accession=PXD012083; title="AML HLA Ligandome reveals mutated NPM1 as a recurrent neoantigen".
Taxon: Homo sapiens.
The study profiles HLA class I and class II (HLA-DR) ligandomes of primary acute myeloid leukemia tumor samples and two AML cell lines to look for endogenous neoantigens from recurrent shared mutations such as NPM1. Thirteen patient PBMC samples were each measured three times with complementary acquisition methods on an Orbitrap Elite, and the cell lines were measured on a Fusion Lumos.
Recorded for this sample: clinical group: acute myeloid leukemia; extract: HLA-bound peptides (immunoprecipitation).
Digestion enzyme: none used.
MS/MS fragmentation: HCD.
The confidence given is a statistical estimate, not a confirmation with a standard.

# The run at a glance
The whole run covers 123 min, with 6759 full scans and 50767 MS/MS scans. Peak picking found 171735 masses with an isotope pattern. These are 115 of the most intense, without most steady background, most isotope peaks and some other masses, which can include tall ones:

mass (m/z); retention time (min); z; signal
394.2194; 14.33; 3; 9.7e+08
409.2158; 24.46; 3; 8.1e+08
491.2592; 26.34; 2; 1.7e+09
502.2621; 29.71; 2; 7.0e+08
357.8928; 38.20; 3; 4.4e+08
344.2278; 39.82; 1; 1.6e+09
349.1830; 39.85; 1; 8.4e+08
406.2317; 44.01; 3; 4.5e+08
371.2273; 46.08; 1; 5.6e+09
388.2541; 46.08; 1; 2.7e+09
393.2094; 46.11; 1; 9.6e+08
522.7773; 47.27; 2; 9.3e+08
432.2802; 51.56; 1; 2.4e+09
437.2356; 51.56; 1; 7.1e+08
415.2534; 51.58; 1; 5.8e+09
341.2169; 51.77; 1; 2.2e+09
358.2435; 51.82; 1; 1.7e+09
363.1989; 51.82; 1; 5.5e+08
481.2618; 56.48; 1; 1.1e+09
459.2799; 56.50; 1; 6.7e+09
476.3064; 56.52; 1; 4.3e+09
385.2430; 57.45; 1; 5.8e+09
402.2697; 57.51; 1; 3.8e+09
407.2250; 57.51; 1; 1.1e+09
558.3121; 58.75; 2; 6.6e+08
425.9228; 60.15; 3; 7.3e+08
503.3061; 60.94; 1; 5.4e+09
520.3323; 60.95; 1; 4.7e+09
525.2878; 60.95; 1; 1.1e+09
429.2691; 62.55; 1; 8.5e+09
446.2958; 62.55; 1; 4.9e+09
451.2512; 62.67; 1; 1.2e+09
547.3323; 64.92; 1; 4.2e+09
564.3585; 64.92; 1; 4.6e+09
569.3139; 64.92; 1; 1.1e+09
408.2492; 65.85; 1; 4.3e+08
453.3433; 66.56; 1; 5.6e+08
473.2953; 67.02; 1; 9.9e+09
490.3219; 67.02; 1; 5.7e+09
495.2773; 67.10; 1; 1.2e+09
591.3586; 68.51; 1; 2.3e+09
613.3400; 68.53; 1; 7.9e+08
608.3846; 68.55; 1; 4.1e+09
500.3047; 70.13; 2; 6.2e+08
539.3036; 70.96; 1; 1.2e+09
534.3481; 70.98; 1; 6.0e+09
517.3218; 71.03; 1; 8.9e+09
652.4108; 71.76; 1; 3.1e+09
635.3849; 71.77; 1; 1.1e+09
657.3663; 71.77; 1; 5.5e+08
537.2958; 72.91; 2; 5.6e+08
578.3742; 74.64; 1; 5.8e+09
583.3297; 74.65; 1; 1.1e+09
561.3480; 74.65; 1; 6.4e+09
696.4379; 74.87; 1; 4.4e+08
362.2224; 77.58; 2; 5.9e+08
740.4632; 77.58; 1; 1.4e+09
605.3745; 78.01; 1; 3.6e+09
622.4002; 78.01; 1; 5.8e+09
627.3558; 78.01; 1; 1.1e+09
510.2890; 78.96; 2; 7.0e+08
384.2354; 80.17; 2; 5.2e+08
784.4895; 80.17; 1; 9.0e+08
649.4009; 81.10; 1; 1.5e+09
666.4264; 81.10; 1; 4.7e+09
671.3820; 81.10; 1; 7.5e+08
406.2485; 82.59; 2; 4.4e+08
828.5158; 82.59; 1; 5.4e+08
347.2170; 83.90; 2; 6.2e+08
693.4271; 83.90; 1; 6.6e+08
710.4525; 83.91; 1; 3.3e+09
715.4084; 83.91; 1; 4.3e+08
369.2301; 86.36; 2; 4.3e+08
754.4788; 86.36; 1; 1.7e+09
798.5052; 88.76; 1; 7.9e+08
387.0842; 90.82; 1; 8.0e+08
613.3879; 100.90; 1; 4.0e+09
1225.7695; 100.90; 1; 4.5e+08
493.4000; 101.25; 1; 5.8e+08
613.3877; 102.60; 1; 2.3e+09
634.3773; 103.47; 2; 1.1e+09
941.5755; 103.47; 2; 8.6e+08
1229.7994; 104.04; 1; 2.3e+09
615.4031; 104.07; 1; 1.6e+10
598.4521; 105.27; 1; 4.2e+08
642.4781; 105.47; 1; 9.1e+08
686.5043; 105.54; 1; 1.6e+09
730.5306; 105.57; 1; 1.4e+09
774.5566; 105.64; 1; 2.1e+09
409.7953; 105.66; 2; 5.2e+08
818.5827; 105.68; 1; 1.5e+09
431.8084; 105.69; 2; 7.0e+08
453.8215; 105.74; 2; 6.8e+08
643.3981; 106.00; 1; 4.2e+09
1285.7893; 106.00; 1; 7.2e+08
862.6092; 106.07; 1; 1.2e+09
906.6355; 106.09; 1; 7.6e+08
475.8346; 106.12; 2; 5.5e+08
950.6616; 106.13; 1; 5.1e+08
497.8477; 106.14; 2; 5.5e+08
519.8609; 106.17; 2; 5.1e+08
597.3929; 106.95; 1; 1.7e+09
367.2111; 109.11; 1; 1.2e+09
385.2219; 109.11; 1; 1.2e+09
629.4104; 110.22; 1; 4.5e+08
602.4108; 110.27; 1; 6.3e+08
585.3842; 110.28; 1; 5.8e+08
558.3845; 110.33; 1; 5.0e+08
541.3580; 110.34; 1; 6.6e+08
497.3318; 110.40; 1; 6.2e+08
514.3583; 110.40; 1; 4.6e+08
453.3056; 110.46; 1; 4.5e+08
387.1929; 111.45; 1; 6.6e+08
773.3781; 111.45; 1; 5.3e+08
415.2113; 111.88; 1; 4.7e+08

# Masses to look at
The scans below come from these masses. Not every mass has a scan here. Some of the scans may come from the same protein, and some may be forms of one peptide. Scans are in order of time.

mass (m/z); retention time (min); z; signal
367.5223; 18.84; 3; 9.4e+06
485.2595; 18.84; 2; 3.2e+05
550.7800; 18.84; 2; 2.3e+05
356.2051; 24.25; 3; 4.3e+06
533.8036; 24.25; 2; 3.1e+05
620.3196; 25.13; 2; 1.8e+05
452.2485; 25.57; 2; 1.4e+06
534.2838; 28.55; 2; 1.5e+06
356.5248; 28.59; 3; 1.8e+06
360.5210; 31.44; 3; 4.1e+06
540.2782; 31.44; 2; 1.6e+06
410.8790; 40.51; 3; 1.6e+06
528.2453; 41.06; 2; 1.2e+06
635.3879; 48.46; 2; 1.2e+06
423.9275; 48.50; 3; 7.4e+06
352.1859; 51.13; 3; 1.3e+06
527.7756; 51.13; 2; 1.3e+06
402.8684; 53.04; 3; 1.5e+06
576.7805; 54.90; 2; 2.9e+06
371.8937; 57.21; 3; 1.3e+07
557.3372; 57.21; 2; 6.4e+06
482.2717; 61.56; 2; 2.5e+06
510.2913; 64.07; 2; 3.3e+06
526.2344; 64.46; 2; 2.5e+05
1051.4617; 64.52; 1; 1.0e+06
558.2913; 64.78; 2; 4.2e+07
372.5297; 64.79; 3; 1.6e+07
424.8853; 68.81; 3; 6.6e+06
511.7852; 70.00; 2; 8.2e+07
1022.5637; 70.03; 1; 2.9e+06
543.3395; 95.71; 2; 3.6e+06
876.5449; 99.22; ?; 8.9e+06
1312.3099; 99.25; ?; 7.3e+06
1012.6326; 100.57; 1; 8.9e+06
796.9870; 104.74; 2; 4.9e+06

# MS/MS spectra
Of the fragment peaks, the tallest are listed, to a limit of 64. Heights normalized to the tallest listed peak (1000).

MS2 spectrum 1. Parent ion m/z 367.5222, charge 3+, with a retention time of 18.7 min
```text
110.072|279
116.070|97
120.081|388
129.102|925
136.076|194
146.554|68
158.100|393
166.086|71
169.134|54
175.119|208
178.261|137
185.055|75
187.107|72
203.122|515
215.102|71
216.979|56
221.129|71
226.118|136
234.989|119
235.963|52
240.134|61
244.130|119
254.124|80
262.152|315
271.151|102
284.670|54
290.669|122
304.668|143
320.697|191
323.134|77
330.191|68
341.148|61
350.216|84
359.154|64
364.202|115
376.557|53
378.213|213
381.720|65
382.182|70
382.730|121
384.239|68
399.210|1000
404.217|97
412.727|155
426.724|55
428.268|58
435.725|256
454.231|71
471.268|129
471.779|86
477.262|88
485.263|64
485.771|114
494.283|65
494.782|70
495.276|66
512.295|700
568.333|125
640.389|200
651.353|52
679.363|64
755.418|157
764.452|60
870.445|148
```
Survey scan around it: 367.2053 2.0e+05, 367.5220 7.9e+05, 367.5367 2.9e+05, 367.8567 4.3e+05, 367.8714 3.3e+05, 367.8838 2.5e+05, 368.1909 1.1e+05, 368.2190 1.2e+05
Proposed peptides:
* MVDDKIHSR, 0.99
Annotation: {"immonium H": 110.07, "y_1": 175.12, "internal VD-CO": 187.11, "a_2": 203.12, "internal VD": 215.10, "internal DK": 244.13, "y_2": 262.15, "y_5^2+": 320.70, "internal DDK": 359.15, "y_6^2+": 378.21, "y_3-NH3": 382.18, "y_3": 399.21, "y_7-H2O^2+": 426.72, "y_7^2+": 435.73, "y_8^2+": 485.26, "y_4-H2O": 494.28, "y_4": 512.30, "y_5": 640.39, "y_6": 755.42, "y_7": 870.45}

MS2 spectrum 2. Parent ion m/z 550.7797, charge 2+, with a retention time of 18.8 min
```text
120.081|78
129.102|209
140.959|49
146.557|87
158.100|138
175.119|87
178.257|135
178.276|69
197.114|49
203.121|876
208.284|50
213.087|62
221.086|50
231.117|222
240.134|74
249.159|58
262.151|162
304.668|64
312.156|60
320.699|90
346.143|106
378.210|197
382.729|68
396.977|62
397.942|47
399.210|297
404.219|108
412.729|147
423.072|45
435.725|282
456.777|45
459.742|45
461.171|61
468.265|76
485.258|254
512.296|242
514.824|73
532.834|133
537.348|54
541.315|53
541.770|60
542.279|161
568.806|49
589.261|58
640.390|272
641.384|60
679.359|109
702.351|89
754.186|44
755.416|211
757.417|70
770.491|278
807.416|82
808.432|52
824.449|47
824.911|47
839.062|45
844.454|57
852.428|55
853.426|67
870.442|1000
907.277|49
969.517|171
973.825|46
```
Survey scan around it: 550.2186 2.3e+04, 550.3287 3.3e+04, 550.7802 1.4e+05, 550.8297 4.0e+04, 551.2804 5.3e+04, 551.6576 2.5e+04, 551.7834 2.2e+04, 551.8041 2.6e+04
The same neutral mass as scan 1, at another charge and at about the same time. Shared peaks include that scan's y_4, y_5, y_5^2+, y_6, y_6^2+, y_7, y_7^2+ and y_8^2+.
Proposed peptides:
* MVDDKIHSR, 0.99
Annotation: {"y_1": 175.12, "a_2": 203.12, "b_2": 231.12, "y_2": 262.15, "y_5^2+": 320.70, "b_3": 346.14, "y_6^2+": 378.21, "y_3": 399.21, "y_7^2+": 435.73, "b_4": 461.17, "y_8^2+": 485.26, "y_4": 512.30, "p-H2O^2+": 541.77, "b_5": 589.26, "y_5": 640.39, "b_6": 702.35, "y_6": 755.42, "y_7-H2O": 852.43, "y_7-NH3": 853.43, "y_7": 870.44, "y_8": 969.52}

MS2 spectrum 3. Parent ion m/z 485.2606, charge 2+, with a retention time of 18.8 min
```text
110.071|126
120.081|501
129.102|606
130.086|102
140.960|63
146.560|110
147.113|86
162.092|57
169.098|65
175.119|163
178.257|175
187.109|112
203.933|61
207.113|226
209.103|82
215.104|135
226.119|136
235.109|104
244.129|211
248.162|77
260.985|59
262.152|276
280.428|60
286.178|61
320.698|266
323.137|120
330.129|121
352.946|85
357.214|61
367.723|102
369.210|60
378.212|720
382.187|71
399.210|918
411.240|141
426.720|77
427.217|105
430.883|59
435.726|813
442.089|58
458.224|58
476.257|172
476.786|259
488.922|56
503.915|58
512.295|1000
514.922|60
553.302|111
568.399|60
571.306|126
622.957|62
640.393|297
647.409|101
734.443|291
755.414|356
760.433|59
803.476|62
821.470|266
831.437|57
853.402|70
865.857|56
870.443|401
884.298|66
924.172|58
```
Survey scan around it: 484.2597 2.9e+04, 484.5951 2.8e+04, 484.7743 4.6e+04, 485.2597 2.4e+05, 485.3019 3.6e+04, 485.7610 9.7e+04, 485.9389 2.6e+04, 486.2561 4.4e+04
Compared with scan 1, this peptide measures about 131.04 Da lighter. Shared peaks include scan 1's y_3, y_4, y_5, y_5^2+, y_6, y_6^2+, y_7 and y_7^2+.
Proposed peptides:
* VDDKIHSR, 0.99
Annotation: {"immonium H": 110.07, "y_1": 175.12, "a_2": 187.11, "b_2": 215.10, "internal DK": 244.13, "y_2": 262.15, "y_5^2+": 320.70, "b_3": 330.13, "internal DKI": 357.21, "y_6-H2O^2+": 369.21, "y_6^2+": 378.21, "y_3-NH3": 382.19, "y_3": 399.21, "y_7-H2O^2+": 426.72, "y_7-NH3^2+": 427.22, "y_7^2+": 435.73, "b_4": 458.22, "p-H2O^2+": 476.26, "y_4": 512.30, "b_5-H2O": 553.30, "b_5": 571.31, "y_5": 640.39, "y_6": 755.41, "y_7": 870.44}

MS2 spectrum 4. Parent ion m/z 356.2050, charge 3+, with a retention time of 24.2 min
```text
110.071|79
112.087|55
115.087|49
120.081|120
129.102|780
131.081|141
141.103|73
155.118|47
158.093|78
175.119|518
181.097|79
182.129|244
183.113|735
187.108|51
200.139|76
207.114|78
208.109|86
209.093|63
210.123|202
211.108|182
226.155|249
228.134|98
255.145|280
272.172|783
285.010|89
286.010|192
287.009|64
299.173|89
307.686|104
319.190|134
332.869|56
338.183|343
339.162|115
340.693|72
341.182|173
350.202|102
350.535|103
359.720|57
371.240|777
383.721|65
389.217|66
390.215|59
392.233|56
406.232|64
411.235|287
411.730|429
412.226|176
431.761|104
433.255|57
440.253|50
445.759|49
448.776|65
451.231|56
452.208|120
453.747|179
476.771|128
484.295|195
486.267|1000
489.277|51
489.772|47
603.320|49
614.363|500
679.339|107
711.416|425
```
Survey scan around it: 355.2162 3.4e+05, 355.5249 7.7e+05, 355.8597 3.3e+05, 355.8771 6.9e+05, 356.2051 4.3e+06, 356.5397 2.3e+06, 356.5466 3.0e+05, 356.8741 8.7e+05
Proposed peptides:
* QVQPKDVPR, 0.99
Annotation: {"immonium R-NH3": 112.09, "y_1-NH3": 158.09, "y_1": 175.12, "a_2": 200.14, "b_2-H2O": 210.12, "b_2-NH3": 211.11, "internal PK": 226.16, "b_2": 228.13, "y_2-NH3": 255.15, "y_2": 272.17, "y_5-NH3^2+": 299.17, "y_5^2+": 307.69, "b_3-H2O": 338.18, "internal PKD": 341.18, "p-H2O^3+": 350.20, "p-H2O^3+ isotope": 350.54, "y_3": 371.24, "b_7-H2O^2+": 389.22, "y_7-H2O^2+": 411.24, "y_7-NH3^2+": 411.73, "internal PKDV": 440.25, "y_4": 486.27, "y_5": 614.36, "b_6-NH3": 679.34, "y_6": 711.42}

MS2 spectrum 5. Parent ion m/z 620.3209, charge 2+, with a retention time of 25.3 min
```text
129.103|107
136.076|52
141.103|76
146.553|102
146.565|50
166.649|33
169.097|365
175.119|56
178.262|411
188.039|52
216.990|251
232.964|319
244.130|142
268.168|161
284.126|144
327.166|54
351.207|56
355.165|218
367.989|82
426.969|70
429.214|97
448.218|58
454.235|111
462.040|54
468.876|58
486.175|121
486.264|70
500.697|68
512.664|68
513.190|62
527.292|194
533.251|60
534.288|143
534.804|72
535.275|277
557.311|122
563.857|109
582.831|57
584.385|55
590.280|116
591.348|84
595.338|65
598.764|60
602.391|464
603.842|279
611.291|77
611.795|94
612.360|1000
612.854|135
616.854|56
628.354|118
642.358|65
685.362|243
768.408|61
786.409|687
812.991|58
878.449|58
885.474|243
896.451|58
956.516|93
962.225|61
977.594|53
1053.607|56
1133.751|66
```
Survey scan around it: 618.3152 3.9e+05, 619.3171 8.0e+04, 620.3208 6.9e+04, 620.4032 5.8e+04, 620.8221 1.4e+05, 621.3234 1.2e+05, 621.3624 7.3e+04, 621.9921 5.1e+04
Proposed peptides:
* ADPAVTGAKQGPQ, 0.99
Annotation: {"y_2": 244.13, "internal PAV": 268.17, "b_3": 284.13, "a_4": 327.17, "b_4": 355.17, "y_4": 429.21, "b_5": 454.24, "y_11^2+": 527.29, "y_5": 557.31, "y_6": 628.35, "y_7": 685.36, "y_8-H2O": 768.41, "y_8": 786.41, "y_9": 885.47, "y_10": 956.52}

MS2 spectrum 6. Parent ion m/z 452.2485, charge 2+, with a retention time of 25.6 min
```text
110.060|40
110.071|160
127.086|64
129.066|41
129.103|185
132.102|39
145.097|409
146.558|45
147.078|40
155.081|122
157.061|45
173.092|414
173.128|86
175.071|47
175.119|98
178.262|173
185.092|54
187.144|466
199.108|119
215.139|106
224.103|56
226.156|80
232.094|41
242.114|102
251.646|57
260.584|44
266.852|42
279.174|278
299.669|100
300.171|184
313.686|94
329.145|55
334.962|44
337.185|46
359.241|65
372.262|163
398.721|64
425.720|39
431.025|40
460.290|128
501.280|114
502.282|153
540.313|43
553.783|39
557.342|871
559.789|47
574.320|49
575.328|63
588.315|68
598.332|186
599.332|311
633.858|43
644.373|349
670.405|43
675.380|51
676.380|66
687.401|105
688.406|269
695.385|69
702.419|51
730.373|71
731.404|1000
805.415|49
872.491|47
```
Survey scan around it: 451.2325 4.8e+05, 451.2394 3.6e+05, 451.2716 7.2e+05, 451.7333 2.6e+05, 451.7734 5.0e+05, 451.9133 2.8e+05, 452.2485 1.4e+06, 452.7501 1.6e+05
Proposed peptides:
* ATSSPTLAR, 0.99
Annotation: {"a_2": 145.10, "internal SS-CO": 147.08, "b_2-H2O": 155.08, "internal SS-H2O": 157.06, "b_2": 173.09, "internal SS": 175.07, "y_1": 175.12, "internal SP": 185.09, "internal TL-CO": 187.14, "internal PT": 199.11, "internal TL": 215.14, "b_3-H2O": 242.11, "y_5^2+": 279.17, "y_6-H2O^2+": 313.69, "b_4-H2O": 329.15, "y_3": 359.24, "y_4": 460.29, "y_5-NH3": 540.31, "y_5": 557.34, "y_6": 644.37, "y_7": 731.40}

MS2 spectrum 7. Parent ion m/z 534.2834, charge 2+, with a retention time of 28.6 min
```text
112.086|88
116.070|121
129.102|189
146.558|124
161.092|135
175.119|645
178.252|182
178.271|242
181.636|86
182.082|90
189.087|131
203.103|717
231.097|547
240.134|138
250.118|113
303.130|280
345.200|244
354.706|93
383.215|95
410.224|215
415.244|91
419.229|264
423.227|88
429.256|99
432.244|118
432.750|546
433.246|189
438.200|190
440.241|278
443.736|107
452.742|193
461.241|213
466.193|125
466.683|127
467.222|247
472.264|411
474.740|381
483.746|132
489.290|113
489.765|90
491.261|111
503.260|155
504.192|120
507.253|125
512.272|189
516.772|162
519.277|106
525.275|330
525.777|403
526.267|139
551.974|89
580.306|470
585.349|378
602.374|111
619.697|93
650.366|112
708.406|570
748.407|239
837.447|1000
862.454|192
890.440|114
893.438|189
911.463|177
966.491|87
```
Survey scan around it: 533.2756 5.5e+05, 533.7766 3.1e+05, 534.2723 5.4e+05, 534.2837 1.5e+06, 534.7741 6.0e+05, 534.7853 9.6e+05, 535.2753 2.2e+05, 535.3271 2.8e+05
Proposed peptides:
* STNYLGTRR, 0.99
Annotation: {"immonium R-NH3": 112.09, "a_2": 161.09, "y_1": 175.12, "b_2": 189.09, "b_3": 303.13, "y_6^2+": 383.22, "y_3-NH3": 415.24, "a_4": 438.20, "y_7^2+": 440.24, "b_4": 466.19, "y_4-NH3": 472.26, "y_4": 489.29, "p-H2O^2+": 525.28, "p-NH3^2+": 525.78, "y_5-NH3": 585.35, "y_5": 602.37, "y_6-NH3": 748.41, "y_7-NH3": 862.45, "b_8": 893.44}

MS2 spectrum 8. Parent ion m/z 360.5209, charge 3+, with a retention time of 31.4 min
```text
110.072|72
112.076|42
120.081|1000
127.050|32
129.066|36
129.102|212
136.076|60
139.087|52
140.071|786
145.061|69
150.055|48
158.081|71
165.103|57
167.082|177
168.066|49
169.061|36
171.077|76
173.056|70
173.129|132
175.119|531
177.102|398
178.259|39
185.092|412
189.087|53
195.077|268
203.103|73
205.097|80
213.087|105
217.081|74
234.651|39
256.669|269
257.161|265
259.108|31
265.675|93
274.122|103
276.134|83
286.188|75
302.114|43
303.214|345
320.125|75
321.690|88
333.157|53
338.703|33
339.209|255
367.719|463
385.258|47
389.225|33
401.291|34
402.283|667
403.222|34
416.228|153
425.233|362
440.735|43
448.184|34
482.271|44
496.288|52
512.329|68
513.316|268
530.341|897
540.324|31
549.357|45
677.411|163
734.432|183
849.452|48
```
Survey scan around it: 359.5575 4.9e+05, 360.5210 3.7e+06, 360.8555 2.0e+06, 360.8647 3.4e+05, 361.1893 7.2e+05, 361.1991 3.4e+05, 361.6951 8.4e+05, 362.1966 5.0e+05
Proposed peptides:
* ETDGFQVKR, 0.99
Annotation: {"immonium F": 120.08, "internal DG-CO": 145.06, "internal DG": 173.06, "y_1": 175.12, "internal GF-CO": 177.10, "internal TD-CO": 189.09, "a_2": 203.10, "internal GF": 205.10, "b_2-H2O": 213.09, "internal TD": 217.08, "y_4-NH3^2+": 257.16, "y_4^2+": 265.68, "internal FQ": 276.13, "y_2-NH3": 286.19, "y_2": 303.21, "internal DGF": 320.13, "internal GFQ": 333.16, "y_5^2+": 339.21, "y_6^2+": 367.72, "y_3-NH3": 385.26, "y_3": 402.28, "y_7-H2O^2+": 416.23, "y_7^2+": 425.23, "internal DGFQ": 448.18, "y_4-H2O": 512.33, "y_4-NH3": 513.32, "y_4": 530.34, "y_5": 677.41, "y_6": 734.43, "y_7": 849.45}

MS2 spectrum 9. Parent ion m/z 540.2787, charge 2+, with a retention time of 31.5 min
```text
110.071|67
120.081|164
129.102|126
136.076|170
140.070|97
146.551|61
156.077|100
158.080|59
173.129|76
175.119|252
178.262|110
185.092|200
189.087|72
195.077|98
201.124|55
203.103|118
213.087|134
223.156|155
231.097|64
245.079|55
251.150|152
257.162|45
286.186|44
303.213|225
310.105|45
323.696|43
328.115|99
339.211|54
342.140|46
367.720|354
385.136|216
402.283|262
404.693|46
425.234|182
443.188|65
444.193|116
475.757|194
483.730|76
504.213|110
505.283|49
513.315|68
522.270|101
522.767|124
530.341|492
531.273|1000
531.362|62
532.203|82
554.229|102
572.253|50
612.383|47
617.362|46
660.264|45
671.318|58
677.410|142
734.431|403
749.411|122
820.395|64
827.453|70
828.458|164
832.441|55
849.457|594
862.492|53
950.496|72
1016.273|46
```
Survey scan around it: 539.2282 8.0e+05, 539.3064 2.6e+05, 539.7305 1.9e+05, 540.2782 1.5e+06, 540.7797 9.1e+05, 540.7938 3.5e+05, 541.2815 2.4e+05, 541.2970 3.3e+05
The same neutral mass as scan 8, in a different charge state and at about the same time. The peaks in common include scan 8's y_3, y_4, y_5, y_5^2+, y_6, y_6^2+, y_7 and y_7^2+.
Proposed peptides:
* ETDGFQVKR, 0.99
Annotation: {"immonium F": 120.08, "y_1": 175.12, "a_2": 203.10, "b_2-H2O": 213.09, "b_2": 231.10, "y_4-NH3^2+": 257.16, "y_2-NH3": 286.19, "y_2": 303.21, "b_3-H2O": 328.12, "y_5^2+": 339.21, "y_6^2+": 367.72, "b_4-H2O": 385.14, "y_3": 402.28, "y_7^2+": 425.23, "y_8^2+": 475.76, "y_4-NH3": 513.32, "y_4": 530.34, "p-H2O^2+": 531.27, "b_5-H2O": 532.20, "b_6-H2O": 660.26, "y_5": 677.41, "y_6": 734.43, "y_7": 849.46}

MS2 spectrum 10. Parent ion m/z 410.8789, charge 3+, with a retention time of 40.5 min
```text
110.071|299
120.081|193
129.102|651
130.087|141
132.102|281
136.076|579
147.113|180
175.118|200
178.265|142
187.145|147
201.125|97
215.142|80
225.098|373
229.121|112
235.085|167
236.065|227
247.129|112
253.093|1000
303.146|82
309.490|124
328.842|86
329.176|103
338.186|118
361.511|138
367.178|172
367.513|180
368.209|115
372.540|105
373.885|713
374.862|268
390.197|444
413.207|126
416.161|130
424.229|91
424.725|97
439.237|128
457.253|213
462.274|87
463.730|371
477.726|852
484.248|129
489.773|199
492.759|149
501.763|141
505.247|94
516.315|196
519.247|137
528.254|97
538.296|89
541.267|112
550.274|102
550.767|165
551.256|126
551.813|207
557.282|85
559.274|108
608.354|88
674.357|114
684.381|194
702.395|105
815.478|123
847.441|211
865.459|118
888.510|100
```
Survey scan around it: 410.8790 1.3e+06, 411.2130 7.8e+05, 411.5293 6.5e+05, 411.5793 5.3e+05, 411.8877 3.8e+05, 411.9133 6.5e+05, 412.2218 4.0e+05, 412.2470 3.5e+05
Proposed peptides:
* DHYGNKRLDL, 0.99
Annotation: {"immonium H": 110.07, "y_1": 132.10, "immonium Y": 136.08, "a_2": 225.10, "y_2-H2O": 229.12, "b_2-H2O": 235.09, "y_2": 247.13, "b_2": 253.09, "y_9^3+": 372.54, "b_3": 416.16, "b_8-NH3^2+": 484.25, "y_8^2+": 489.77, "b_8^2+": 492.76, "y_4": 516.32, "b_9-H2O^2+": 541.27, "b_9^2+": 550.27, "y_7": 815.48}

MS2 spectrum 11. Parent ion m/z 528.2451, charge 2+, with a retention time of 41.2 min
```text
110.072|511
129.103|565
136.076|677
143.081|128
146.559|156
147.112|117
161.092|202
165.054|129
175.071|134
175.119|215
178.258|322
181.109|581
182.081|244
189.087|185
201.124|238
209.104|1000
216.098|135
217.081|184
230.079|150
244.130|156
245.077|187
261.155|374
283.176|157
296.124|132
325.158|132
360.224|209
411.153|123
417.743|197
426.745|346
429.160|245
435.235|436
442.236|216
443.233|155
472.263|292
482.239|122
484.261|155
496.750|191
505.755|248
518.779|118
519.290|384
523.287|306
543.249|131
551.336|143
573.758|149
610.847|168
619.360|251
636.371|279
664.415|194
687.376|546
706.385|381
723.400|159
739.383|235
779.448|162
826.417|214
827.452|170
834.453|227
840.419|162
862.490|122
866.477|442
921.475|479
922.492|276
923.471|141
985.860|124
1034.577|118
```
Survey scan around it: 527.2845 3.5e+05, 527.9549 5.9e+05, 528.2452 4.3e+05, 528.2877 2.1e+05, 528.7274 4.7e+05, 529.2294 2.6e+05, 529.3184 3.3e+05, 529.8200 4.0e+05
Proposed peptides:
* DNSCIYVNK, 0.99
Annotation: {"y_1-H2O": 129.10, "immonium Y": 136.08, "y_1": 147.11, "b_2": 230.08, "y_2-NH3": 244.13, "y_2": 261.16, "y_3": 360.22, "y_4": 523.29, "y_5": 636.37, "y_6": 739.38, "y_7": 826.42}

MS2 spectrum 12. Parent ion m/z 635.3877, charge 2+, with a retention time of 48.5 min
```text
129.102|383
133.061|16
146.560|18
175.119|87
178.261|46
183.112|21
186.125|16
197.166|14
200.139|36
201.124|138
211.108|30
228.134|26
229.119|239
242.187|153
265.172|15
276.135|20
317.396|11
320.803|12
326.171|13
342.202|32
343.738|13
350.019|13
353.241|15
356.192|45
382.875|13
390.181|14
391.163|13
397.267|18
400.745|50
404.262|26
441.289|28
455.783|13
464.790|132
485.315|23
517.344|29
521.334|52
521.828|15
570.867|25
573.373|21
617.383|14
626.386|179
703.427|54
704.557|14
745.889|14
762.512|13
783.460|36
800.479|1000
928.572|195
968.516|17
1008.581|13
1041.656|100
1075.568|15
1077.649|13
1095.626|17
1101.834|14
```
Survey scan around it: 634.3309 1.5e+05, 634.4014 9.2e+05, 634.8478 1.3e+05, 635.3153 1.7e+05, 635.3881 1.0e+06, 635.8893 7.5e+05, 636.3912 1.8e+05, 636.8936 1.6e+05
Proposed peptides:
* EVIKPWITKR, 0.99
Annotation: {"y_1": 175.12, "a_2": 201.12, "b_2-H2O": 211.11, "b_2": 229.12, "internal IK": 242.19, "b_3": 342.20, "y_6^2+": 400.75, "y_3": 404.26, "y_7-H2O^2+": 455.78, "y_7^2+": 464.79, "y_4": 517.34, "y_8^2+": 521.33, "y_9^2+": 570.87, "p-H2O^2+": 626.39, "y_5": 703.43, "y_6": 800.48, "y_7": 928.57, "y_8": 1041.66, "b_9-H2O": 1077.65}

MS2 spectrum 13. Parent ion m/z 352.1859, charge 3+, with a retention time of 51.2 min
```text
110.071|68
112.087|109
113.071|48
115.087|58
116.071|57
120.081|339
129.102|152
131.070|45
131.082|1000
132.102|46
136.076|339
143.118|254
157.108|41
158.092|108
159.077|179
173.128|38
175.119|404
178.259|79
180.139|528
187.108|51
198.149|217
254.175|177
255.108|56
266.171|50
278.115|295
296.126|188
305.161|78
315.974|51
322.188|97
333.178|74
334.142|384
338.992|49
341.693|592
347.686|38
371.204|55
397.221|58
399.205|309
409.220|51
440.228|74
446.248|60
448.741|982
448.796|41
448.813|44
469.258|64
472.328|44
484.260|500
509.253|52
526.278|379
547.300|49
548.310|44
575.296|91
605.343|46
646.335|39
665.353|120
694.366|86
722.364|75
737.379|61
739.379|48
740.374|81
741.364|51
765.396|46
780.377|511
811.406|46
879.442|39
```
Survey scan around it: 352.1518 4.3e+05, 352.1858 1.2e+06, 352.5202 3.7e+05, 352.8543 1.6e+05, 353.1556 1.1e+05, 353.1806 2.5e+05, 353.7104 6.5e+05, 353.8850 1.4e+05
Proposed peptides:
* SAVDRGFFR, 0.99
Annotation: {"immonium R-NH3": 112.09, "immonium F": 120.08, "a_2": 131.08, "y_1-H2O": 157.11, "y_1-NH3": 158.09, "b_2": 159.08, "y_1": 175.12, "y_2-NH3": 305.16, "y_2": 322.19, "y_5-NH3^2+": 333.18, "y_5^2+": 341.69, "internal VDR": 371.20, "y_6^2+": 399.21, "y_7-NH3^2+": 440.23, "y_7^2+": 448.74, "y_3": 469.26, "y_8^2+": 484.26, "y_4-NH3": 509.25, "y_4": 526.28, "y_5-NH3": 665.35, "y_6-NH3": 780.38, "y_7-NH3": 879.44}

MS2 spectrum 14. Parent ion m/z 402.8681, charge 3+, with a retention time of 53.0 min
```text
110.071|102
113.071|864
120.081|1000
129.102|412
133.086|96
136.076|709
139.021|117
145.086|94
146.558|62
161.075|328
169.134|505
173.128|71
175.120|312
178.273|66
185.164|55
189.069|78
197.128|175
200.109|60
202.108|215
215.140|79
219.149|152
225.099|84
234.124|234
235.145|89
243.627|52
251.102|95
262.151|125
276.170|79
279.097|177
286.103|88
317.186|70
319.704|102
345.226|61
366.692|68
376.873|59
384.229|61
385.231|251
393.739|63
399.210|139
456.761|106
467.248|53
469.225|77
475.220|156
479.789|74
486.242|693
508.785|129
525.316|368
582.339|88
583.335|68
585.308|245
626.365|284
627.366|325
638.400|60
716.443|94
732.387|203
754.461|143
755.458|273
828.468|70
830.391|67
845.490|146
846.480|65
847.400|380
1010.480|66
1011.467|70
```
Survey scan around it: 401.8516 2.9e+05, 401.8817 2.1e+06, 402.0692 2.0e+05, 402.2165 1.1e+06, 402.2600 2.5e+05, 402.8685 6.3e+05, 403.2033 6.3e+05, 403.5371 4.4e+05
Proposed peptides:
* PVYDFVSHSR, 0.99
Annotation: {"immonium H": 110.07, "immonium F": 120.08, "immonium Y": 136.08, "a_2": 169.13, "y_1": 175.12, "b_2": 197.13, "y_3^2+": 200.11, "internal SH": 225.10, "y_4^2+": 243.63, "internal YD-CO": 251.10, "y_2": 262.15, "internal YD": 279.10, "y_6^2+": 366.69, "y_3": 399.21, "b_4": 475.22, "y_4": 486.24, "y_5": 585.31, "y_6": 732.39, "y_7-NH3": 830.39, "y_7": 847.40, "y_8": 1010.48}

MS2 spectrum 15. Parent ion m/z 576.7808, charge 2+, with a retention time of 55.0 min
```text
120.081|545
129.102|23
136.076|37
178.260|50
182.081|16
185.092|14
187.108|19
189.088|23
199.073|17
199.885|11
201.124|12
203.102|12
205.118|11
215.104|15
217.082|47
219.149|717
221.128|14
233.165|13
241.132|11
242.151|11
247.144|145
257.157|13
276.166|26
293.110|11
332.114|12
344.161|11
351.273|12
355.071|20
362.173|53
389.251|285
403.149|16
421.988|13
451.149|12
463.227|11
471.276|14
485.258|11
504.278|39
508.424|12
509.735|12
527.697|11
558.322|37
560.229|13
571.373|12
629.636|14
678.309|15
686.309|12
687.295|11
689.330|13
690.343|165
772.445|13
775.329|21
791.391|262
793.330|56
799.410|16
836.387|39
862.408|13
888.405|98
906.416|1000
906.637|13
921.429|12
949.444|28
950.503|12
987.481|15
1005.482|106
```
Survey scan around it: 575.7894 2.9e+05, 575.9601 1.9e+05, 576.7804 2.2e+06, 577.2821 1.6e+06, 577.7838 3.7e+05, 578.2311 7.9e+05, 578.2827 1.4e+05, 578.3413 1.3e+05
Proposed peptides:
* FVDTDADTRL, 0.99
Annotation: {"immonium F": 120.08, "internal VD-CO": 187.11, "internal DT-CO": 189.09, "internal DT-H2O": 199.07, "internal VD": 215.10, "internal DT": 217.08, "a_2": 219.15, "b_2": 247.14, "b_3-H2O": 344.16, "b_3": 362.17, "y_3": 389.25, "internal DTDA": 403.15, "y_4": 504.28, "y_6": 690.34, "y_7": 791.39, "y_8-H2O": 888.41, "y_8": 906.42, "y_9-H2O": 987.48, "y_9": 1005.48}

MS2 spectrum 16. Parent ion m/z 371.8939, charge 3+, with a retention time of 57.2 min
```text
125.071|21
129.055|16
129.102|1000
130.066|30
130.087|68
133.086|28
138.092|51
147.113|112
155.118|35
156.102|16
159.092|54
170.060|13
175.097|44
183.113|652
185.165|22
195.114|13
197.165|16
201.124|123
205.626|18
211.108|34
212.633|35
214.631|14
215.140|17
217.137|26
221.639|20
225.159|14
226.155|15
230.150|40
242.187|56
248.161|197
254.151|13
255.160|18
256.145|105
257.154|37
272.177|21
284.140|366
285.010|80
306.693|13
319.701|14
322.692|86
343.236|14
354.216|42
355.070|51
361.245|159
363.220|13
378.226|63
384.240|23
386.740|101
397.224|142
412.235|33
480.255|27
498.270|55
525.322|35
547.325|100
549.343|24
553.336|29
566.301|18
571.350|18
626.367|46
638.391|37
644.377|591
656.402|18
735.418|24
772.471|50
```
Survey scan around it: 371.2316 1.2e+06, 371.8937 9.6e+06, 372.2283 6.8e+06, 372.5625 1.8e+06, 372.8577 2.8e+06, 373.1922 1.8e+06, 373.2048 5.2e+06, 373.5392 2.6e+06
Against scan 12, this peptide measures about 156.10 Da lighter. Moved by the same mass, divided by the ion's charge: scan 12's y_3 to 248.16 (y_2 here), y_4 to 361.25 (y_3 here), y_5 to 547.33 (y_4 here), y_6 to 644.38 (y_5 here), y_6^2+ to 322.69 (y_5^2+ here).
Proposed peptides:
* EVIKPWITK, 0.99
Annotation: {"y_1-H2O": 129.10, "y_1-NH3": 130.09, "y_1": 147.11, "immonium W": 159.09, "a_2": 201.12, "b_2-H2O": 211.11, "y_2-H2O": 230.15, "y_2": 248.16, "y_5^2+": 322.69, "y_3-H2O": 343.24, "y_3": 361.25, "y_6-NH3^2+": 378.23, "y_6^2+": 386.74, "internal PWI": 397.22, "internal KPW": 412.24, "internal PWIT": 498.27, "internal IKPW": 525.32, "y_4": 547.33, "b_5-H2O": 549.34, "y_5-H2O": 626.37, "y_5": 644.38, "b_6-H2O": 735.42, "y_6": 772.47}

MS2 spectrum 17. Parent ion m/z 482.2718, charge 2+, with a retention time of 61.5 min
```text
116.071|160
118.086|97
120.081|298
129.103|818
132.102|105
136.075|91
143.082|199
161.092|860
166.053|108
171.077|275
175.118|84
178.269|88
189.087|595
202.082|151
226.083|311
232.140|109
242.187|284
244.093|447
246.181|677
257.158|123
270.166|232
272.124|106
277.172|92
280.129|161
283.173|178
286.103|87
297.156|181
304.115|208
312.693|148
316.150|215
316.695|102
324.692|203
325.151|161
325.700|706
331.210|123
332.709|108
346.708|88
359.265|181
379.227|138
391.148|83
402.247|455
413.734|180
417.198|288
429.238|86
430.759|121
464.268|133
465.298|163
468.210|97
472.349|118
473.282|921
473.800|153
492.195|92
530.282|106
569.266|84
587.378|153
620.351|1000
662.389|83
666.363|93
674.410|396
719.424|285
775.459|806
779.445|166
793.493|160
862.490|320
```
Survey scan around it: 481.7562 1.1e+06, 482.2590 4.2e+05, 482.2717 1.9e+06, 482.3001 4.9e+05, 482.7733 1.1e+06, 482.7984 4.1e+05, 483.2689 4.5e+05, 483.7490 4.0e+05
Proposed peptides:
* TSTSDILKV, 0.99
Annotation: {"y_1": 118.09, "a_2": 161.09, "b_2-H2O": 171.08, "b_2": 189.09, "y_2": 246.18, "b_3-H2O": 272.12, "internal TSD-H2O": 286.10, "internal TSD": 304.12, "internal SDI": 316.15, "y_3": 359.27, "y_7-H2O^2+": 379.23, "internal STSD": 391.15, "internal TSDI": 417.20, "internal SDIL": 429.24, "y_4": 472.35, "b_5": 492.20, "y_5": 587.38, "y_6": 674.41, "y_7": 775.46, "y_8": 862.49}

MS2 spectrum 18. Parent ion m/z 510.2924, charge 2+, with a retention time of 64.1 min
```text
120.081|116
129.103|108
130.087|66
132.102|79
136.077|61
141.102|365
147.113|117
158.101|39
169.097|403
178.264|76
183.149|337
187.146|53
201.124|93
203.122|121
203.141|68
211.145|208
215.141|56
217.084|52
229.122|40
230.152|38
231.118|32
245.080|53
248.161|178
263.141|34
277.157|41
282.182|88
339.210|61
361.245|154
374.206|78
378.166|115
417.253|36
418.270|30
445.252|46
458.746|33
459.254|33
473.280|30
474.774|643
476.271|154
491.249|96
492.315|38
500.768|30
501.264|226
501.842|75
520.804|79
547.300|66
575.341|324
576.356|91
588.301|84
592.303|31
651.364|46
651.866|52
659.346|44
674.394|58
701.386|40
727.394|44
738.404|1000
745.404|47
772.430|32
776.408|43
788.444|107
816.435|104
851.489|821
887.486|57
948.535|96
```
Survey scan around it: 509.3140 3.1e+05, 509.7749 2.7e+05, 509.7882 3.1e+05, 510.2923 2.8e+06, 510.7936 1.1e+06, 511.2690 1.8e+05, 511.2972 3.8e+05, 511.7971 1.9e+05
Proposed peptides:
* APLYVDITK, 0.99
Annotation: {"y_1-H2O": 129.10, "y_1-NH3": 130.09, "immonium Y": 136.08, "a_2": 141.10, "y_1": 147.11, "b_2": 169.10, "internal PL-CO": 183.15, "internal IT-CO": 187.15, "internal PL": 211.15, "internal IT": 215.14, "y_2-H2O": 230.15, "y_2": 248.16, "internal YV": 263.14, "internal LY": 277.16, "b_3": 282.18, "y_3": 361.25, "internal PLY": 374.21, "internal YVD": 378.17, "internal PLYV": 473.28, "y_8^2+": 474.77, "y_4": 476.27, "internal LYVD": 491.25, "y_5": 575.34, "internal PLYVD": 588.30, "b_6": 659.35, "internal PLYVDI": 701.39, "y_6": 738.40, "b_7": 772.43, "y_7": 851.49, "y_8": 948.54}

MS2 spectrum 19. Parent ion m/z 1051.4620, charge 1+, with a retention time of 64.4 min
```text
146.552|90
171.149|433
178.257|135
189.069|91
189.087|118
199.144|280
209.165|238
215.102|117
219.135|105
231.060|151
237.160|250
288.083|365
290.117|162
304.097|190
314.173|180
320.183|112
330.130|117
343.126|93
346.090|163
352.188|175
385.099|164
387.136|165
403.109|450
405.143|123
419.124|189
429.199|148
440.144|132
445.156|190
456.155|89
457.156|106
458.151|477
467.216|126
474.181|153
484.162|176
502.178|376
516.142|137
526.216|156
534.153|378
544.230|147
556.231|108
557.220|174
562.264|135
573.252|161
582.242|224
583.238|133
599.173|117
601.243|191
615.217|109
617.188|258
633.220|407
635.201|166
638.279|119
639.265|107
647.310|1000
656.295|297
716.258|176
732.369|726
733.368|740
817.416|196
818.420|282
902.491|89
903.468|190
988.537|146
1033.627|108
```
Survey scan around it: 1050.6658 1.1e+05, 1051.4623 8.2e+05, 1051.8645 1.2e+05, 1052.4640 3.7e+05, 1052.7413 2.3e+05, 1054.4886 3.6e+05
Proposed peptides:
* VVDDDGMTSL, 0.90
Annotation: {"a_2": 171.15, "b_2": 199.14, "y_2": 219.14, "b_3": 314.17, "y_3": 320.18, "b_4": 429.20, "b_5-H2O": 526.22, "b_5": 544.23, "a_6": 573.25, "b_6-H2O": 583.24, "b_6": 601.24}

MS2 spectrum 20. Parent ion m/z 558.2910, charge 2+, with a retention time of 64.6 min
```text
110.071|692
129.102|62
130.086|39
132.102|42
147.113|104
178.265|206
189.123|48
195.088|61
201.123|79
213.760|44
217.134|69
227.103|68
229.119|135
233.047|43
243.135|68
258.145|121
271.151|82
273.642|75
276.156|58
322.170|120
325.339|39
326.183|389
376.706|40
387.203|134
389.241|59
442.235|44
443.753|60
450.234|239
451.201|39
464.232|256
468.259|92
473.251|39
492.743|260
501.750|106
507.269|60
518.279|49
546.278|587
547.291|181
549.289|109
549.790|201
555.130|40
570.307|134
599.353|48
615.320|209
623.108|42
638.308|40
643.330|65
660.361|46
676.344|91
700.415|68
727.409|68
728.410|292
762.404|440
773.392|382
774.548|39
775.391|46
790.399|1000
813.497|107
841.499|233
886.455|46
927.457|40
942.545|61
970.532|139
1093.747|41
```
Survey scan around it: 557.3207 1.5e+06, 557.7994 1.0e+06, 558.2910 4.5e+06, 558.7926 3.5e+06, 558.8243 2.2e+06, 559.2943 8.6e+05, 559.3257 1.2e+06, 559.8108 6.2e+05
Proposed peptides:
* NRFQPFHGL, 0.99
Annotation: {"immonium H": 110.07, "y_1": 132.10, "y_2": 189.12, "internal HG": 195.09, "b_2": 271.15, "b_4^2+": 273.64, "b_5^2+": 322.17, "y_3": 326.18, "b_7^2+": 464.23, "y_4": 473.25, "b_8^2+": 492.74, "a_4": 518.28, "b_4": 546.28, "p-H2O^2+": 549.29, "y_5": 570.31, "b_5": 643.33, "a_6": 762.40, "b_6": 790.40, "b_7": 927.46}

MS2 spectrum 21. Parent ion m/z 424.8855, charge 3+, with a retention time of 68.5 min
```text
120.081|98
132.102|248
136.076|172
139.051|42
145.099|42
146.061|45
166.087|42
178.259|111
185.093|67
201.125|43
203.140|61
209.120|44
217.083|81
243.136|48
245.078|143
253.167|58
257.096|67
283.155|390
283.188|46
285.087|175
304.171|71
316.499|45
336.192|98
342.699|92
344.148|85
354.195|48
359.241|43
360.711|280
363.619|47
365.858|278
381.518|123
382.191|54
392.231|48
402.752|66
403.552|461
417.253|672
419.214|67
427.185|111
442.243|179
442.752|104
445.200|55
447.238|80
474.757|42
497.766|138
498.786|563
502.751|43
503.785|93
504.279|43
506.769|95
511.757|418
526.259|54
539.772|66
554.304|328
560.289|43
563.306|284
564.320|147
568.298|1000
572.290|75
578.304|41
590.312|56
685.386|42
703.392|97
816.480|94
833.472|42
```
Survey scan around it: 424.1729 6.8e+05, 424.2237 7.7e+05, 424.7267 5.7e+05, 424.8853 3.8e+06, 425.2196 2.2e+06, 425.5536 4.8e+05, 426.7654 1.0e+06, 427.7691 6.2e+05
Proposed peptides:
* M[+15.9949]EYLRFREL, 0.99
Annotation: {"immonium F": 120.08, "y_1": 132.10, "immonium Y": 136.08, "y_2-H2O": 243.14, "y_5^2+": 360.71, "p-CH4SO^3+": 403.55, "y_3": 417.25, "p-NH3^3+": 419.21, "y_7^2+": 498.79, "y_8-H2O^2+": 554.30, "y_8^2+": 563.31, "y_4": 564.32, "y_5-NH3": 703.39, "y_6-NH3": 816.48}

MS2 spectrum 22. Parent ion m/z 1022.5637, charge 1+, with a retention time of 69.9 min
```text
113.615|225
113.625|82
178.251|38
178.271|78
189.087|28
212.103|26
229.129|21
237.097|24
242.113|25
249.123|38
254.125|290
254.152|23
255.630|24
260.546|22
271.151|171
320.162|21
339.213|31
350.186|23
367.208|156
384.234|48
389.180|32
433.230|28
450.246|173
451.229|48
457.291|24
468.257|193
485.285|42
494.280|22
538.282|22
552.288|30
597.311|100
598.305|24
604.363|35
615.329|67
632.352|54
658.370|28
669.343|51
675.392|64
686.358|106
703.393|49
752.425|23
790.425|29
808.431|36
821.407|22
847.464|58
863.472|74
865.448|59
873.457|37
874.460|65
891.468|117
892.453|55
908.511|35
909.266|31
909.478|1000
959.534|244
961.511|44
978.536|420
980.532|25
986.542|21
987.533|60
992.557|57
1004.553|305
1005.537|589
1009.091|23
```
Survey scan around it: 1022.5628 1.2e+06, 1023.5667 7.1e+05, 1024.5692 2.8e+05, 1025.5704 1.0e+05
Proposed peptides:
* NRLTFASTL, 0.99
Annotation: {"b_2": 271.15, "internal TFA": 320.16, "b_3": 384.23, "a_4": 457.29, "b_4-NH3": 468.26, "b_4": 485.29, "y_5": 538.28, "b_5-NH3": 615.33, "b_5": 632.35, "a_6": 675.39, "b_6-NH3": 686.36, "b_6": 703.39, "y_7": 752.43, "b_7": 790.43, "a_8": 863.47, "b_8-H2O": 873.46, "b_8": 891.47, "y_8": 908.51, "p-H2O": 1004.55, "p-NH3": 1005.54}

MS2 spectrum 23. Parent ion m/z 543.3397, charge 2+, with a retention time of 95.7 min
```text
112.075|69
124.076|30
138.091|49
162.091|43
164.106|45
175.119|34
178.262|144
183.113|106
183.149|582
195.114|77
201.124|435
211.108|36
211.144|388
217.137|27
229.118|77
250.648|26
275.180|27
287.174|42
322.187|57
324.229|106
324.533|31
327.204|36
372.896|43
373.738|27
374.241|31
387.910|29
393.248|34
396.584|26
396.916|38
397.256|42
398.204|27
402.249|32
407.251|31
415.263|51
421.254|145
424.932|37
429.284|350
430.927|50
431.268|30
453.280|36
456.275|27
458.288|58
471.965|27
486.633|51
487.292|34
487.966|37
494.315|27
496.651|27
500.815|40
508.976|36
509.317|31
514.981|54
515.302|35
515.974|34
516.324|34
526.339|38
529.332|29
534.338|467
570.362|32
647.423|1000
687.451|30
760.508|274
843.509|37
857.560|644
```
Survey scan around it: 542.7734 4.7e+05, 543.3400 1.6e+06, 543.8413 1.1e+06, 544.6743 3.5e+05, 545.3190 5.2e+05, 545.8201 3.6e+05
Proposed peptides:
* EVPIIIVFR, 0.99
Annotation: {"y_1": 175.12, "internal PI-CO": 183.15, "a_2": 201.12, "b_2-H2O": 211.11, "internal PI": 211.14, "b_2": 229.12, "y_2": 322.19, "internal PII": 324.23, "y_3": 421.25, "y_7^2+": 429.28, "y_4": 534.34, "y_5": 647.42, "y_6": 760.51, "y_7": 857.56}

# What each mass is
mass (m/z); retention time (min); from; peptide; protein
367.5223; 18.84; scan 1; MVDDKIHSR; POLR2B
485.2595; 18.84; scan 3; VDDKIHSR; POLR2B
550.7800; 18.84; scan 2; MVDDKIHSR; POLR2B
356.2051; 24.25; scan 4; QVQPKDVPR; PLD4
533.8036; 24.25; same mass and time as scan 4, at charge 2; QVQPKDVPR; PLD4
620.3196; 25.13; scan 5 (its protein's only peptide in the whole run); ADPAVTGAKQGPQ; RAB3A (rests on one peptide)
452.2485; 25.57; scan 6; ATSSPTLAR; PLD4
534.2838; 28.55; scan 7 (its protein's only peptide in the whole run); STNYLGTRR; LETMD1 (rests on one peptide)
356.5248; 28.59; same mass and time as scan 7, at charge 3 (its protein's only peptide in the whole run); STNYLGTRR; LETMD1 (rests on one peptide)
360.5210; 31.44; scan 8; ETDGFQVKR; SMARCD2 (or a close relative)
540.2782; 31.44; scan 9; ETDGFQVKR; SMARCD2 (or a close relative)
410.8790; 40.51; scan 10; DHYGNKRLDL; POLR2B
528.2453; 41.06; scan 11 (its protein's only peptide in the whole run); DNSCIYVNK; POLR2I (rests on one peptide)
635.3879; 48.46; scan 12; EVIKPWITKR; SRRM1
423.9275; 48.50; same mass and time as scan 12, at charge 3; EVIKPWITKR; SRRM1
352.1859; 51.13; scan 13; SAVDRGFFR; POLR2B
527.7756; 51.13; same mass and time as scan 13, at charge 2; SAVDRGFFR; POLR2B
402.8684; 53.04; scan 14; PVYDFVSHSR; UCK2
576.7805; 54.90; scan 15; FVDTDADTRL; UCK2
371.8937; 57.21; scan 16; EVIKPWITK; SRRM1
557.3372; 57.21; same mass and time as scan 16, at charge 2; EVIKPWITK; SRRM1
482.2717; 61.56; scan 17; TSTSDILKV; SRRM1
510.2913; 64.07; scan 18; APLYVDITK; POLR2B
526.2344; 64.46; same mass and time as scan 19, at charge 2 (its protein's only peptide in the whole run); VVDDDGMTSL; ANKRD39 (rests on one peptide)
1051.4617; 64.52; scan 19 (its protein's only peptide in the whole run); VVDDDGMTSL; ANKRD39 (rests on one peptide)
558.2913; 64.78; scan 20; NRFQPFHGL; PLD4
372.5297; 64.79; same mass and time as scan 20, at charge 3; NRFQPFHGL; PLD4
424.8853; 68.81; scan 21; M[+15.9949]EYLRFREL; POLR2B
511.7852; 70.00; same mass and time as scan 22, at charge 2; NRLTFASTL; POLR2B
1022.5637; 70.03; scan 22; NRLTFASTL; POLR2B
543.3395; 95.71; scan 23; EVPIIIVFR; POLR2B
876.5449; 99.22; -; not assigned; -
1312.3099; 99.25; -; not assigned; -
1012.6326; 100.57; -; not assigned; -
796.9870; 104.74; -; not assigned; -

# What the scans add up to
- Scans 1, 2, 3, 10, 13, 18, 21, 22 and 23: 8 peptides of DNA-directed RNA polymerase II subunit RPB2 (POLR2B, P30876). These scans cover residues 122-130, 266-274, 386-395, 471-479, 764-772, 799-807 and 1054-1062 of its 1174 residues.
- Scans 4, 6 and 20: 3 peptides of 5'-3' exonuclease PLD4 (PLD4, Q96BZ4). These scans cover residues 62-70, 177-185 and 287-295 of its 506 residues.
- Scans 12, 16 and 17: 3 peptides of Serine/arginine repetitive matrix protein 1 (SRRM1, Q8IYB3). These scans cover residues 46-55 and 239-247 of its 904 residues.
- Scans 14 and 15: 2 peptides of Uridine-cytidine kinase 2 (UCK2, Q9BZX2). These scans cover residues 110-119 and 154-163 of its 261 residues.